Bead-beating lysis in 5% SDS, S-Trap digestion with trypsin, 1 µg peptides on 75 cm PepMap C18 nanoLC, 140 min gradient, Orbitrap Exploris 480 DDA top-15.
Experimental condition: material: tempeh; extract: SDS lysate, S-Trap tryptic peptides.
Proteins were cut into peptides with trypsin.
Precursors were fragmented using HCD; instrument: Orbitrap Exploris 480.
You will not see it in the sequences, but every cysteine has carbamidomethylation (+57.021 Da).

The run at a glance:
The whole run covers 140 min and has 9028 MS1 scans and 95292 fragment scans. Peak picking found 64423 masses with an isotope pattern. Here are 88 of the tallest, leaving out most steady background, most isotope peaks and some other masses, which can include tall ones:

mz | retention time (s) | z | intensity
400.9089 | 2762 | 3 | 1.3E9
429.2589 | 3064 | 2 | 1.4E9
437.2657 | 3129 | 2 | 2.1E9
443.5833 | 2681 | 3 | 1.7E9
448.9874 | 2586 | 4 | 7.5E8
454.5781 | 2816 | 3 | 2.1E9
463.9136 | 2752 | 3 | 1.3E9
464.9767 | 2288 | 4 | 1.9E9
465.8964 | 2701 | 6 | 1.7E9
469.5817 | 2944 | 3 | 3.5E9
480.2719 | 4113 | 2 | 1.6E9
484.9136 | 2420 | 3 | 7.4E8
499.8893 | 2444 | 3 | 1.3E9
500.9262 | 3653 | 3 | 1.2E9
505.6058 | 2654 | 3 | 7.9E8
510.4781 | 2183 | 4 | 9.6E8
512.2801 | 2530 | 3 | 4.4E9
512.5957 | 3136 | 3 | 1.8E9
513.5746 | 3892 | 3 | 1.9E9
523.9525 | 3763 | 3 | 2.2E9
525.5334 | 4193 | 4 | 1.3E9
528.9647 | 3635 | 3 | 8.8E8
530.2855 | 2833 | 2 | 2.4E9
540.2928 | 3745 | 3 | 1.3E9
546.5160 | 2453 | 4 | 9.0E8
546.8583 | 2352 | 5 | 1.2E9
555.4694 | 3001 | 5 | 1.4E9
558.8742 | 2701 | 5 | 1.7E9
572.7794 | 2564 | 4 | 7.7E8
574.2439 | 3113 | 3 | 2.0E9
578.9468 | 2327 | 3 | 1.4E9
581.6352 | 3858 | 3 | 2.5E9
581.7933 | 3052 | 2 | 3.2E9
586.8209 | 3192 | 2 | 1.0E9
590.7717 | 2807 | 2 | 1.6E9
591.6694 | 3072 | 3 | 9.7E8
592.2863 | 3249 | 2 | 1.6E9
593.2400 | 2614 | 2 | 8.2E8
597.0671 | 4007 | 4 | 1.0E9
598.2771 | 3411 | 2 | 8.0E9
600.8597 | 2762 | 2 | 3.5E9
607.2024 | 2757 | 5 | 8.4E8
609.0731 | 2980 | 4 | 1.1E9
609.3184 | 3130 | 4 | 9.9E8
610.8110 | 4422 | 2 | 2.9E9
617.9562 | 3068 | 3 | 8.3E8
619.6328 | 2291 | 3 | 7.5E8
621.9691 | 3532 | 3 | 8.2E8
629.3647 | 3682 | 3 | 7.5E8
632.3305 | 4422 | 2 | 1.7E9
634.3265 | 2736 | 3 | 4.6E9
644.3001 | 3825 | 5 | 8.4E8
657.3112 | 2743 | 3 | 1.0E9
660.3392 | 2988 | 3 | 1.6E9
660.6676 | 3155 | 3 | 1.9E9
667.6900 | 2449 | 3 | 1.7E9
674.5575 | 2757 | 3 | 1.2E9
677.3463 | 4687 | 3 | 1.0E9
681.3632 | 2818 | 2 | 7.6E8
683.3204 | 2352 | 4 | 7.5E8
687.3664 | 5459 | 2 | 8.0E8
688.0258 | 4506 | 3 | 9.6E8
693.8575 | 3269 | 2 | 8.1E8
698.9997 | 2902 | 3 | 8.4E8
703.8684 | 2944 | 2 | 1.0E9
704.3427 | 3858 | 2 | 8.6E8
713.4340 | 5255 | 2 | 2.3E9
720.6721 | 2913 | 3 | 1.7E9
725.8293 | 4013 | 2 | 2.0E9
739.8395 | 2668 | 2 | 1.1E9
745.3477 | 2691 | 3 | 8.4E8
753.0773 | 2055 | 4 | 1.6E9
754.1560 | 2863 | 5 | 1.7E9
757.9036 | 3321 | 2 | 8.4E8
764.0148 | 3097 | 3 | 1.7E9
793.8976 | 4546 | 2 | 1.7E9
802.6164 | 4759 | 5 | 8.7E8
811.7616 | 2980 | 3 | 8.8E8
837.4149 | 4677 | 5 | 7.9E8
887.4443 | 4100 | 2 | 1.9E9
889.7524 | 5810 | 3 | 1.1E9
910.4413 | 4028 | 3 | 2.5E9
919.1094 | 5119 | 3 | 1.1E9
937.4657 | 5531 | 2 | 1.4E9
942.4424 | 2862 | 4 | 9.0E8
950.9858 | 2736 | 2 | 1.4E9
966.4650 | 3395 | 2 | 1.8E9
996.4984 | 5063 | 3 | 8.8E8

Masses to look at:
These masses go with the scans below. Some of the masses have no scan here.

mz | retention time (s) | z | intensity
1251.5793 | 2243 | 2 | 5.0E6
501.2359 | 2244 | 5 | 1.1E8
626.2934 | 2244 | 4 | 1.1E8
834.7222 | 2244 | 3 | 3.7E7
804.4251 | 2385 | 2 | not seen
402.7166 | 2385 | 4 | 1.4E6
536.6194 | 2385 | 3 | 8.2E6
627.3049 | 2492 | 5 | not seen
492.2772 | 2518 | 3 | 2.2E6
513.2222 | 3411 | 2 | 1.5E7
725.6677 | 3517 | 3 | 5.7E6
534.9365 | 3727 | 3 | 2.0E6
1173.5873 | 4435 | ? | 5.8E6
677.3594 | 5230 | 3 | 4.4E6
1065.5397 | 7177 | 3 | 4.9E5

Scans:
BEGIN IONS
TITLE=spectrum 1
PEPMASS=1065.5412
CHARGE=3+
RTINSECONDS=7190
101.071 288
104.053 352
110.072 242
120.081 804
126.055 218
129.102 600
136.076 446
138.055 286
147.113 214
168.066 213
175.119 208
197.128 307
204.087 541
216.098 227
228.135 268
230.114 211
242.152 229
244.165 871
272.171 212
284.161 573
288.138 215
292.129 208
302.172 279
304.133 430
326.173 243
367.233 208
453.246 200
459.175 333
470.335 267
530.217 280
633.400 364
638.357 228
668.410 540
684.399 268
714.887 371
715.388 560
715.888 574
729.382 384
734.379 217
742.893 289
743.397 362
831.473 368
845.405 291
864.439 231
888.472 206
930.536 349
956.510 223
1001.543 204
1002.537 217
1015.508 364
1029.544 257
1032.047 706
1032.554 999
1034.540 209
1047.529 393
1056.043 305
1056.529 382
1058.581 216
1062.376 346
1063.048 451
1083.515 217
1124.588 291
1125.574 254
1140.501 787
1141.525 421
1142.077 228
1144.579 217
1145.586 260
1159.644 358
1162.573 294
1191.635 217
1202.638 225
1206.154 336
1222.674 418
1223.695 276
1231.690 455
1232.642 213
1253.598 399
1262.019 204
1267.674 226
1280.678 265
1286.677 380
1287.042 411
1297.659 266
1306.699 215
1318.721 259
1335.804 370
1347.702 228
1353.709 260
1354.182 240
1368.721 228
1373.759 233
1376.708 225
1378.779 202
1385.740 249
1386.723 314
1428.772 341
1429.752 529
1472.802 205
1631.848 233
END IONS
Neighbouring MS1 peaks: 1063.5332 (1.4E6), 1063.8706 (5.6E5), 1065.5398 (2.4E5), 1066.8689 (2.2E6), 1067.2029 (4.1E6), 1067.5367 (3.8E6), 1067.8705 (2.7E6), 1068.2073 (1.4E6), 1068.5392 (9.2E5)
Annotated peaks:
ion	m/z
y1	175.119
y9	1140.501
y10	1253.598
b3	242.152
b6-18	453.246
b13-18	1125.574
immonium Q	101.071
immonium F	120.081
Putative peptide: VAAATGGTVQTSVNNIIDEVLGTCEIFEER with an M+1 precursor
Est. probability: 55%
Close rivals: none found

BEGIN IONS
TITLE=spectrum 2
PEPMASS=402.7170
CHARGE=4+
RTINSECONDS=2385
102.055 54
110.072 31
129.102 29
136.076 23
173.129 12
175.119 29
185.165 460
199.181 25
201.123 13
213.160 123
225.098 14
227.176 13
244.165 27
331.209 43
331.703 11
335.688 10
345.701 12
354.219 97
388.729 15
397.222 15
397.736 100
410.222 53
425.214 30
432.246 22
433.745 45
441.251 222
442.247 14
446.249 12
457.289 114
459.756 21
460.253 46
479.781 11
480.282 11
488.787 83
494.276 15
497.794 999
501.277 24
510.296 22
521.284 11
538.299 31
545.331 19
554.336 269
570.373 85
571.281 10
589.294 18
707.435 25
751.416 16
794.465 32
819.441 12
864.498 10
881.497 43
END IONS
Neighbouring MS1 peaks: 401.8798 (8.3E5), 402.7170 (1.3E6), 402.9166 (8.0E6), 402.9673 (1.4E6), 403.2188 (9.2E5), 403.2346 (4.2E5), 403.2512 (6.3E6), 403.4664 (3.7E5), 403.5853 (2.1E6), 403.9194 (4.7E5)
Annotated peaks:
ion	m/z
y1	175.119
y3	331.209
y4	460.253
y5	589.294
b4	494.276
b6^2+	345.701
b7	819.441
b7^2+	410.222
b8^2+	459.756
y4-18	442.247
y5-18	571.281
b9-18^2+	501.277
immonium E	102.055
immonium H	110.072
Putative peptide: KEVHPVEVTEEGVR
Est. probability: 90%
Close rivals: none found
Likely also present: VILSSHLGRPK [z=3] - b2 213.160, y2 244.165, y4 457.289, y5 570.373, y6 707.435, y7 794.465, y8 881.497

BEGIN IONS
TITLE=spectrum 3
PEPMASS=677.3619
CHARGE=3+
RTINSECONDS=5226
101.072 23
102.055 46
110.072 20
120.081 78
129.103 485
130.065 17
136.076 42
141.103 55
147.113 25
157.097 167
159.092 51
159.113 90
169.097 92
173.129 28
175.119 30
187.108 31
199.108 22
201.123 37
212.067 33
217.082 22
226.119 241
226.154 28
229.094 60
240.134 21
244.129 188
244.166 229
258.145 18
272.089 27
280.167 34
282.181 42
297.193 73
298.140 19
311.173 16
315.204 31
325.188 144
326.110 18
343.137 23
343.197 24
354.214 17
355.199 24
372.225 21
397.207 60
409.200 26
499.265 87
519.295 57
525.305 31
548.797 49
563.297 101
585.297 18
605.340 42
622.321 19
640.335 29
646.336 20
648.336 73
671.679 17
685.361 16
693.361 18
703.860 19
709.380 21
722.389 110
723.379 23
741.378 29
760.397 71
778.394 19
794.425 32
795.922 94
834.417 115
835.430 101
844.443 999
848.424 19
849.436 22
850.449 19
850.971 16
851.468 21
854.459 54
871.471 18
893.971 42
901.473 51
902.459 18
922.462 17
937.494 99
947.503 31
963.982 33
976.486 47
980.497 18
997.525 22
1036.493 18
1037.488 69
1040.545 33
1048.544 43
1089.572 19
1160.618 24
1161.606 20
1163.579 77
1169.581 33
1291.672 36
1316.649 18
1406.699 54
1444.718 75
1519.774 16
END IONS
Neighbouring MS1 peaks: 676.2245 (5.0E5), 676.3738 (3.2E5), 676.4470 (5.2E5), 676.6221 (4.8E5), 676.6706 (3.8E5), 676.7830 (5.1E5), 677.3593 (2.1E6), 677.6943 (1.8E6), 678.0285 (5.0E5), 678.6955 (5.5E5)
Annotated peaks:
ion	m/z
y1	147.113
y2	244.166
y3	372.225
y4	519.295
y5	648.336
y6	834.417
y7	947.503
y8	1048.544
y9	1163.579
y10	1291.672
y10^2+	646.336
y11	1406.699
y11^2+	703.860
y12	1519.774
y12^2+	760.397
y13^2+	795.922
y14^2+	844.443
y16^2+	937.494
b2	157.097
b3	244.129
b4	343.197
b16^2+	893.971
y2-18	226.154
y3-18	354.214
y3-17	355.199
y6-17^2+	409.200
y14-18^2+	835.430
b3-18	226.119
b4-18	325.188
a2	129.103
a4	315.204
prec-17^3+	671.679
internal PA-28	141.103
internal VS-28	159.113
internal PA	169.097
internal VS	187.108
internal DT	217.082
internal PAL	282.181
internal PALD	397.207
internal PALDK	525.305
internal PALDKD	640.335
immonium Q	101.072
immonium E	102.055
immonium F	120.081
immonium W	159.092
Putative peptide: GVSVPALDKDTLWEFQPK
Est. probability: 99%
Close rivals: none found

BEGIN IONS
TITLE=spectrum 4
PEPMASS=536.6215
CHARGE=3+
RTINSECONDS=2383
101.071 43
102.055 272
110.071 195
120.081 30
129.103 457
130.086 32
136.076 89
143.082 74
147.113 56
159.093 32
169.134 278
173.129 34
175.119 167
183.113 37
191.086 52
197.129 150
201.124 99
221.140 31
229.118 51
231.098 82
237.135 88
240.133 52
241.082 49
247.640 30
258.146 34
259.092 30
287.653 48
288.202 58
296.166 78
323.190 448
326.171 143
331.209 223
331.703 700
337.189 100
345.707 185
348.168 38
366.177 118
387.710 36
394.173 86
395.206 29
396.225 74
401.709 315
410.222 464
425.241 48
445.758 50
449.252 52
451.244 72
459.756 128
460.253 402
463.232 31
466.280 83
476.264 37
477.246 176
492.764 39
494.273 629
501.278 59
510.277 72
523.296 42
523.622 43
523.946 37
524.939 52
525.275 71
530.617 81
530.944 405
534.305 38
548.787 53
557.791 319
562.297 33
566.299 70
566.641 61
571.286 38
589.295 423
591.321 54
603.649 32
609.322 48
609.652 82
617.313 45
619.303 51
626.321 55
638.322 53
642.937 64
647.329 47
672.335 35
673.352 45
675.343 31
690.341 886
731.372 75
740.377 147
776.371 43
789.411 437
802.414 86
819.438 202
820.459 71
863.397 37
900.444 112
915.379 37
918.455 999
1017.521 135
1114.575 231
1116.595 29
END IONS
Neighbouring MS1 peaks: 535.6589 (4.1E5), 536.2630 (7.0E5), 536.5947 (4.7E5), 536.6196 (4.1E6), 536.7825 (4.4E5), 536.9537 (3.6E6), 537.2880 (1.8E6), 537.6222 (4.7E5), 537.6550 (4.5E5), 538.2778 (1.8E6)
The same neutral mass as scan 2, in a different charge state and at about the same time. Recurring here: that scan's b4, b7, b7^2+, b8^2+, y1, y3, y4 and y5.
Annotated peaks:
ion	m/z
y1	175.119
y3	331.209
y4	460.253
y5	589.295
y6	690.341
y7	789.411
y7^2+	395.206
y8	918.455
y9	1017.521
y10	1114.575
y10^2+	557.791
y11^2+	626.321
y13^2+	740.377
b2	258.146
b4	494.273
b4^2+	247.640
b5	591.321
b5^2+	296.166
b7	819.438
b7^2+	410.222
b8^2+	459.756
b9^2+	510.277
y5-18	571.286
y6-18	672.335
y8-18	900.444
y10-18^2+	548.787
y11-18^2+	617.313
y13-18^2+	731.372
b2-18	240.133
b4-18	476.264
b4-17	477.246
b5-17^2+	287.653
b6-17^2+	337.189
b7-17	802.414
b7-17^2+	401.709
b8-17^2+	451.244
b9-18^2+	501.278
a4	466.280
prec-18^3+	530.617
prec-17^3+	530.944
internal PV-28	169.134
internal VT-28	173.129
internal VT-18	183.113
internal PV	197.129
internal VT	201.124
internal EV	229.118
internal TE	231.098
internal VH	237.135
internal EE-18	241.082
internal EE	259.092
internal PVE	326.171
internal EVH-18	348.168
internal EVH	366.177
internal PVEV	425.241
internal EVHP	463.232
immonium E	102.055
immonium H	110.071
Putative peptide: KEVHPVEVTEEGVR
Est. probability: 99%
Close rivals: none found

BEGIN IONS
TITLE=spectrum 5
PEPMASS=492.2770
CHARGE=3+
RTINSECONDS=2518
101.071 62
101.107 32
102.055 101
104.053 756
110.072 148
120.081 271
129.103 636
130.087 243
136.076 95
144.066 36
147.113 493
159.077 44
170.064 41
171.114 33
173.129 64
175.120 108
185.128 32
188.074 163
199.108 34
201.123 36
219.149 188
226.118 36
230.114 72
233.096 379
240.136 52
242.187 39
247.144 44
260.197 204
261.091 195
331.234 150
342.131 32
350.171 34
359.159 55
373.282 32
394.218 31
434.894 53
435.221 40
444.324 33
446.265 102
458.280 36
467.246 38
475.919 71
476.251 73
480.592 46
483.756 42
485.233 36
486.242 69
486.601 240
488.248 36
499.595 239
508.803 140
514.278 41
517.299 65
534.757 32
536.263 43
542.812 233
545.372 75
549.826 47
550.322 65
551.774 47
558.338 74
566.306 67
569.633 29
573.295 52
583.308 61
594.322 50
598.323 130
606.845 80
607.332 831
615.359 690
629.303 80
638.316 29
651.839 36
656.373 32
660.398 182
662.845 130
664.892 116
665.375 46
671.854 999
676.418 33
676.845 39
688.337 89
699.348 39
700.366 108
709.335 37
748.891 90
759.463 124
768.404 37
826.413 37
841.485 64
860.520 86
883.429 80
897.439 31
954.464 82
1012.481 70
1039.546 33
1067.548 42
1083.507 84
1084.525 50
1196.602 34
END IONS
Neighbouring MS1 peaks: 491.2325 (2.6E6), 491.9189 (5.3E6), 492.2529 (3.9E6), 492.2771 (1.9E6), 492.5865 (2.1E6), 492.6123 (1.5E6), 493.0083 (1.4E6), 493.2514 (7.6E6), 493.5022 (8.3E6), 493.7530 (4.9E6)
Annotated peaks:
ion	m/z
y1	147.113
y2	260.197
y3	373.282
y4	444.324
y5	545.372
y6	660.398
y7	759.463
y8	860.520
b3	359.159
b10^2+	551.774
y1-18	129.103
y1-17	130.087
y2-18	242.187
y10-18^2+	549.826
y10-17^2+	550.322
b2-18	226.118
b3-17	342.131
b6-17	699.348
b6-17^2+	350.171
b10-18	1084.525
a1	101.107
prec-17^3+	486.601
immonium Q	101.071
Putative peptide: KDDQKTVDTALLK
Est. probability: 99%
Close rivals: none found
Likely also present: MEESRPGAVADALK [z=3] - b2 261.091, y3 331.234, y4 446.265, y5 517.299, y9 841.485

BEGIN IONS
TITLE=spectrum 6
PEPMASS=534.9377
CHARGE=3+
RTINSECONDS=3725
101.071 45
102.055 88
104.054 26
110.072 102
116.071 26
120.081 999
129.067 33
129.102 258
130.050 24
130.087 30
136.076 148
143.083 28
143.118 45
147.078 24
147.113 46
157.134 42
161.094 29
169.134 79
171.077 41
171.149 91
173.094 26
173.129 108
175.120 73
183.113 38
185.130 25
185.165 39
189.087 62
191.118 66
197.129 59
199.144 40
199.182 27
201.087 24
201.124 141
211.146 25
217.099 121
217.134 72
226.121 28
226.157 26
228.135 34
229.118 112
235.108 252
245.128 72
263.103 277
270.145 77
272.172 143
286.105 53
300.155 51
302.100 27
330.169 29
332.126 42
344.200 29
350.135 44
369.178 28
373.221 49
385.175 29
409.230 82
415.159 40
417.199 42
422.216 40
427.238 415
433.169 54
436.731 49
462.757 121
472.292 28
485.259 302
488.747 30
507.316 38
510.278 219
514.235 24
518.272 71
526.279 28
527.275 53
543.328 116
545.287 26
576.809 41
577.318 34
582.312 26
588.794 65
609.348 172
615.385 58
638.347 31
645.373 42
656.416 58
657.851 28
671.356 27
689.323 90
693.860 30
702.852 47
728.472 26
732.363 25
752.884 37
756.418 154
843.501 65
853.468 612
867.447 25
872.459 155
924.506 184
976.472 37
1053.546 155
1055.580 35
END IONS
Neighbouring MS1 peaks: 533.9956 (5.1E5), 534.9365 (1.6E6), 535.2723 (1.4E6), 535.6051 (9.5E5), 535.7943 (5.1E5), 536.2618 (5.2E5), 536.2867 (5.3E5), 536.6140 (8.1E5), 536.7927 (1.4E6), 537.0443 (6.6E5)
Annotated peaks:
ion	m/z
y1	175.120
y2	272.172
y3	409.230
y4	510.278
y5	609.348
y6	756.418
y7	853.468
y7^2+	427.238
y8	924.506
y8^2+	462.757
y9	1053.546
y9^2+	527.275
y10^2+	576.809
b2	263.103
b3	350.135
y9-18^2+	518.272
b3-18	332.126
b4-18	433.169
a2	235.108
internal ST-28	161.094
internal ST-18	171.077
internal EA-28	173.094
internal TV-28	173.129
internal TV-18	183.113
internal ST	189.087
internal EA	201.087
internal TV	201.124
internal PF-28	217.134
internal VE	229.118
internal PF	245.128
internal VEA	300.155
internal PFV	344.200
internal STVE	417.199
immonium E	102.055
immonium H	110.072
immonium F	120.081
Putative peptide: FDSTVEAPFVTHPR
Est. probability: 99%
Close rivals: none found

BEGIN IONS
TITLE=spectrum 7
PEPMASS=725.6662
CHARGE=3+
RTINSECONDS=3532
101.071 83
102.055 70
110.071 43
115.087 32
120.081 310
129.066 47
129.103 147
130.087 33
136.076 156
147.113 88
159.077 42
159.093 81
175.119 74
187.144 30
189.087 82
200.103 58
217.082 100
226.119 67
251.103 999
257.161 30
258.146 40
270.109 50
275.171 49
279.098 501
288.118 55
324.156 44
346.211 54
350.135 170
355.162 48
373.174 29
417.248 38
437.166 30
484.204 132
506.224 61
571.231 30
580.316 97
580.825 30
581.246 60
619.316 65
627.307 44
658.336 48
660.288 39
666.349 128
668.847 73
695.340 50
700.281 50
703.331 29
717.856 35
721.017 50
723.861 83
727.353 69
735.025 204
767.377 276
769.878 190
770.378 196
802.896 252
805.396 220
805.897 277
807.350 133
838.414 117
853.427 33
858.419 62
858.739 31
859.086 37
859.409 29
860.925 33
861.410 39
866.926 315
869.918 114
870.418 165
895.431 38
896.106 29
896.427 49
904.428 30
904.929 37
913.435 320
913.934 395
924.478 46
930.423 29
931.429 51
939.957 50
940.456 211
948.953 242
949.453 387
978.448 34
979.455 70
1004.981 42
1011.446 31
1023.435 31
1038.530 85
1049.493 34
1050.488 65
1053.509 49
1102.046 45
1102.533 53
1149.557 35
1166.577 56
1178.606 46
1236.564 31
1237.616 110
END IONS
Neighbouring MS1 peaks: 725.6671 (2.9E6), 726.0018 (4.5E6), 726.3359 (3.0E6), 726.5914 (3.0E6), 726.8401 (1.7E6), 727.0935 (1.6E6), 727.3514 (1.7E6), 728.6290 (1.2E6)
Annotated peaks:
ion	m/z
y1	147.113
y2	275.171
y3	346.211
y4	417.248
y5	580.316
y6	695.340
y8	924.478
y9	1038.530
y10	1166.577
y11	1237.616
y11^2+	619.316
y12^2+	668.847
y14^2+	769.878
y15^2+	805.396
y16^2+	869.918
y17^2+	913.435
y18^2+	948.953
b2	279.098
b3	350.135
b4	437.166
y1-18	129.103
y1-17	130.087
y2-18	257.161
y2-17	258.146
y10-17	1149.557
y13-17^2+	717.856
y16-18^2+	860.925
y16-17^2+	861.410
y17-18^2+	904.428
y17-17^2+	904.929
y18-18^2+	939.957
a2	251.103
internal AS	159.077
internal SE-28	189.087
internal AQ	200.103
internal SE	217.082
internal ASE-18	270.109
internal ASE	288.118
internal ASDV	373.174
immonium Q	101.071
immonium E	102.055
immonium Y	136.076
y14^2+ isotope	770.378
y15^2+ isotope	805.897
y16^2+ isotope	870.418
y17^2+ isotope	913.934
y18^2+ isotope	949.453
Putative peptide: DYASEASDVAQNTKDYAAQK
Est. probability: 99%
Close rivals: none found

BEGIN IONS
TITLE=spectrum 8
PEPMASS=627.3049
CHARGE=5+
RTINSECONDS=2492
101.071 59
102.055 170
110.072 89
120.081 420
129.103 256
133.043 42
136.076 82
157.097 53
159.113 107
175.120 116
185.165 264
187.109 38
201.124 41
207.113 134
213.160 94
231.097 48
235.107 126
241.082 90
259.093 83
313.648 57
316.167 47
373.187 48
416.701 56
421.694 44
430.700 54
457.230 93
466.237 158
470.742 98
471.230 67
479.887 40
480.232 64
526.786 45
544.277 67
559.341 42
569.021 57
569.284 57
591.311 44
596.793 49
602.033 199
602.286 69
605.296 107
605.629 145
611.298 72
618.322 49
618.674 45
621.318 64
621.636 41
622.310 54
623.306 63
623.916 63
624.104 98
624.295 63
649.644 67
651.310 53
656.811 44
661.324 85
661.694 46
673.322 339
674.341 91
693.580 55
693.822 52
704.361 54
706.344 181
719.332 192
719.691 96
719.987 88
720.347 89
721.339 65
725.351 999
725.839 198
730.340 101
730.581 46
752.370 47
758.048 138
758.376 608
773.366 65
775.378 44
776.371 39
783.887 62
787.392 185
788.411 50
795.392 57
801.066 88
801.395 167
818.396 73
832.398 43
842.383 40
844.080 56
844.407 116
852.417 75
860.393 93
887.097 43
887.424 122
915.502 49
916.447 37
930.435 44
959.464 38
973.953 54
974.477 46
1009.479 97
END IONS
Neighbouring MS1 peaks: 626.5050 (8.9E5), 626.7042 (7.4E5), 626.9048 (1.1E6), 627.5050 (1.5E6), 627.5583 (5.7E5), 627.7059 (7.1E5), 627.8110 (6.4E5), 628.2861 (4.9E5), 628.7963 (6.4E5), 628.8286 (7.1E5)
Annotated peaks:
ion	m/z
y6	674.341
y7^2+	373.187
y8	860.393
y8^2+	430.700
y9	959.464
y9^2+	480.232
y11^2+	611.298
b4	457.230
b14^2+	776.371
y1-18	129.103
y8-18	842.383
y8-18^2+	421.694
y9-18^2+	471.230
y11-18^2+	602.286
b12-18^2+	673.322
a2	201.124
immonium Q	101.071
immonium E	102.055
immonium Y	136.076
Putative peptide: DLEVRNPNAEQPTSSVSSVYVDAVEPSDK
Est. probability: 90%
Close rivals: none found

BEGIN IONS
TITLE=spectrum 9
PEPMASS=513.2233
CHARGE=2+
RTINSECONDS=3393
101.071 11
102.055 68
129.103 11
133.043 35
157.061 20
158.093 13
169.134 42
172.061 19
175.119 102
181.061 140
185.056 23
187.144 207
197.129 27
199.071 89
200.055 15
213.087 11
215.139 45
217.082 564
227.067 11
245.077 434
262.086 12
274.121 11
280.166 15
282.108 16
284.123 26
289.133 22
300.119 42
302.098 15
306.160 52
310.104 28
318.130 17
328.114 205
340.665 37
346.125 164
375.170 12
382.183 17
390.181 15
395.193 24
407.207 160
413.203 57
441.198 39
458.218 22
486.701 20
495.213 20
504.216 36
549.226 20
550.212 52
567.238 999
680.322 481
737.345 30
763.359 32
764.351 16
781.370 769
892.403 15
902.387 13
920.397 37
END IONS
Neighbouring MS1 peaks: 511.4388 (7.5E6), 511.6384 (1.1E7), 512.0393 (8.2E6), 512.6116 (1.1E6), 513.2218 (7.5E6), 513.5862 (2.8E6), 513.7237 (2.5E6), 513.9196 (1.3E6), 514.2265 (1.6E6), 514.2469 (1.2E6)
Annotated peaks:
ion	m/z
y1	175.119
y2	306.160
y3	407.207
y4	567.238
y4^2+	284.123
y5	680.322
y5^2+	340.665
y6	781.370
b2	245.077
b3	346.125
y1-17	158.093
y2-17	289.133
y3-17	390.181
y4-18	549.226
y4-17	550.212
y6-18	763.359
y6-17	764.351
y6-18^2+	382.183
y7-18	892.403
b2-18	227.067
b3-18	328.114
b4-18	441.198
a2	217.082
a3	318.130
prec-18^2+	504.216
internal TI-28	187.144
internal TI-18	197.129
internal TI	215.139
internal CT	262.086
internal IC	274.121
internal TIC	375.170
immonium E	102.055
immonium C(cam)	133.043
Putative peptide: DETICTMR
Est. probability: 99%
Close rivals: none found

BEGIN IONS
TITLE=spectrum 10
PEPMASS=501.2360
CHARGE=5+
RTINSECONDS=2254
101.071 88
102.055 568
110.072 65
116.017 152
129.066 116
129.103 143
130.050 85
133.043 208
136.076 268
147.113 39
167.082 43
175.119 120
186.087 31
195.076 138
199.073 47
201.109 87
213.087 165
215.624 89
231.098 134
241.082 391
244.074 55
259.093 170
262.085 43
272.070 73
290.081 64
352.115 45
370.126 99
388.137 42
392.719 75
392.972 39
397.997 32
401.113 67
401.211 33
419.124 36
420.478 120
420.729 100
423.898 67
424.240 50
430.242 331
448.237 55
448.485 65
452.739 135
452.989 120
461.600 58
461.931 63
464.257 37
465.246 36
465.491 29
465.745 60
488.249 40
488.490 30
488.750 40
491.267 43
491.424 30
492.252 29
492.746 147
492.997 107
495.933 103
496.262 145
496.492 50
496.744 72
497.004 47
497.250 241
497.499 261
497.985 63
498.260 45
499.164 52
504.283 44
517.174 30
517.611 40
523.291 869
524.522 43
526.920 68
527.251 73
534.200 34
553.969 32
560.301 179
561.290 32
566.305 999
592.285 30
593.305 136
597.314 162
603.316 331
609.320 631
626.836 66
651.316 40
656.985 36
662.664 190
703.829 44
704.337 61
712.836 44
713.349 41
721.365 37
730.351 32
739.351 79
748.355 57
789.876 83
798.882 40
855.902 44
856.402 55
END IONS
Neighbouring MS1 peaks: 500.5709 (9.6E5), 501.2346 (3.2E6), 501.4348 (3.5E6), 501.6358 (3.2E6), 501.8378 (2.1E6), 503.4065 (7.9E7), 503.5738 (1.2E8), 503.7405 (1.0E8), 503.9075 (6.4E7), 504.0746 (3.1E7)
Annotated peaks:
ion	m/z
y1	175.119
y3	401.211
y3^2+	201.109
y10^3+	423.898
y11^3+	461.600
y12^3+	504.283
y13^3+	523.291
y14^3+	566.305
y15^3+	609.320
y16^3+	662.664
b2	259.093
b3	388.137
b4	517.174
y10-17^2+	626.836
b2-18	241.082
b3-18	370.126
b4-18	499.164
a1	102.055
a2	231.098
internal GQ	186.087
internal EC-28	262.085
internal EC-18	272.070
internal EC	290.081
internal EEC-18	401.113
internal EEC	419.124
immonium Q	101.071
immonium H	110.072
immonium C(cam)	133.043
y11^3+ isotope	461.931
Putative peptide: EEEECEEGQIPRPRPQHPER
Est. probability: 99%
Close rivals: none found

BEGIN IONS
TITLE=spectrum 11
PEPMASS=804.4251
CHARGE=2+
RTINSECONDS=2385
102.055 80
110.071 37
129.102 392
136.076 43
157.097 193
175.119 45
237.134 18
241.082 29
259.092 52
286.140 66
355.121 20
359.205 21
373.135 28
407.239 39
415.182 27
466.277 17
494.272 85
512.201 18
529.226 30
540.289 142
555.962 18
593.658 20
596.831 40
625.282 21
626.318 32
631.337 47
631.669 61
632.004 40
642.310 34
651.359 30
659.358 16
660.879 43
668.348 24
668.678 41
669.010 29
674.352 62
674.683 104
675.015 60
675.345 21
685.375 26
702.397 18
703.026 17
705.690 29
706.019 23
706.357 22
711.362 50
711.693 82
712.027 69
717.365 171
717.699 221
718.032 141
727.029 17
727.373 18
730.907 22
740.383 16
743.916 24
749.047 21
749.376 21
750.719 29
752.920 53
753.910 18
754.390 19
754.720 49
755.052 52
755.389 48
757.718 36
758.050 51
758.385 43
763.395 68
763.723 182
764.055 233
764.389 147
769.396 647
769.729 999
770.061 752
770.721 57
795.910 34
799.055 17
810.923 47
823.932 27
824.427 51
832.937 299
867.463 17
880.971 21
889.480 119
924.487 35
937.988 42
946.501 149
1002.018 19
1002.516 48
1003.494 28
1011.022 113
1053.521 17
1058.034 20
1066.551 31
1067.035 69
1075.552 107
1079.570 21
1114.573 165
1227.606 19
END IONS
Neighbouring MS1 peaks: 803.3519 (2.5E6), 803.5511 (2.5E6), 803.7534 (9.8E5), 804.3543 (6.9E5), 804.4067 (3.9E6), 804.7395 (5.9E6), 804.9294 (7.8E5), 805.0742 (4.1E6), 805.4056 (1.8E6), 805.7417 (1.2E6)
The same neutral mass as scan 4, in a different charge state and at about the same time. The peaks in common include that scan's b4, y1, y10, y11^2+ and y13^2+.
Annotated peaks:
ion	m/z
y1	175.119
y10	1114.573
y11^2+	626.318
y13^2+	740.383
b4	494.272
b13^2+	717.365
b9-17	1002.516
a4	466.277
prec-17^2+	795.910
immonium E	102.055
immonium H	110.071
Putative peptide: KEVHPVEVTEEGVR
Est. probability: 90%
Close rivals: none found

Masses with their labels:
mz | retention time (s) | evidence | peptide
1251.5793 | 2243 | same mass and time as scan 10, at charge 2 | EEEECEEGQIPRPRPQHPER
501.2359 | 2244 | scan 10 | EEEECEEGQIPRPRPQHPER
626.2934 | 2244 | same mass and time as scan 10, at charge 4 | EEEECEEGQIPRPRPQHPER
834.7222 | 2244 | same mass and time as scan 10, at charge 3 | EEEECEEGQIPRPRPQHPER
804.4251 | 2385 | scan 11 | KEVHPVEVTEEGVR
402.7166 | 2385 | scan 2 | KEVHPVEVTEEGVR
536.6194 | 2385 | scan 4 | KEVHPVEVTEEGVR
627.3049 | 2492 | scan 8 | DLEVRNPNAEQPTSSVSSVYVDAVEPSDK
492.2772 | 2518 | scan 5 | KDDQKTVDTALLK
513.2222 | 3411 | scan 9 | DETICTMR
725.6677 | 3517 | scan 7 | DYASEASDVAQNTKDYAAQK
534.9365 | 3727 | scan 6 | FDSTVEAPFVTHPR
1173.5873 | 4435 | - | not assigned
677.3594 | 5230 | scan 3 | GVSVPALDKDTLWEFQPK
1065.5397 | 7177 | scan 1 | VAAATGGTVQTSVNNIIDEVLGTCEIFEER with an M+1 precursor (uncertain)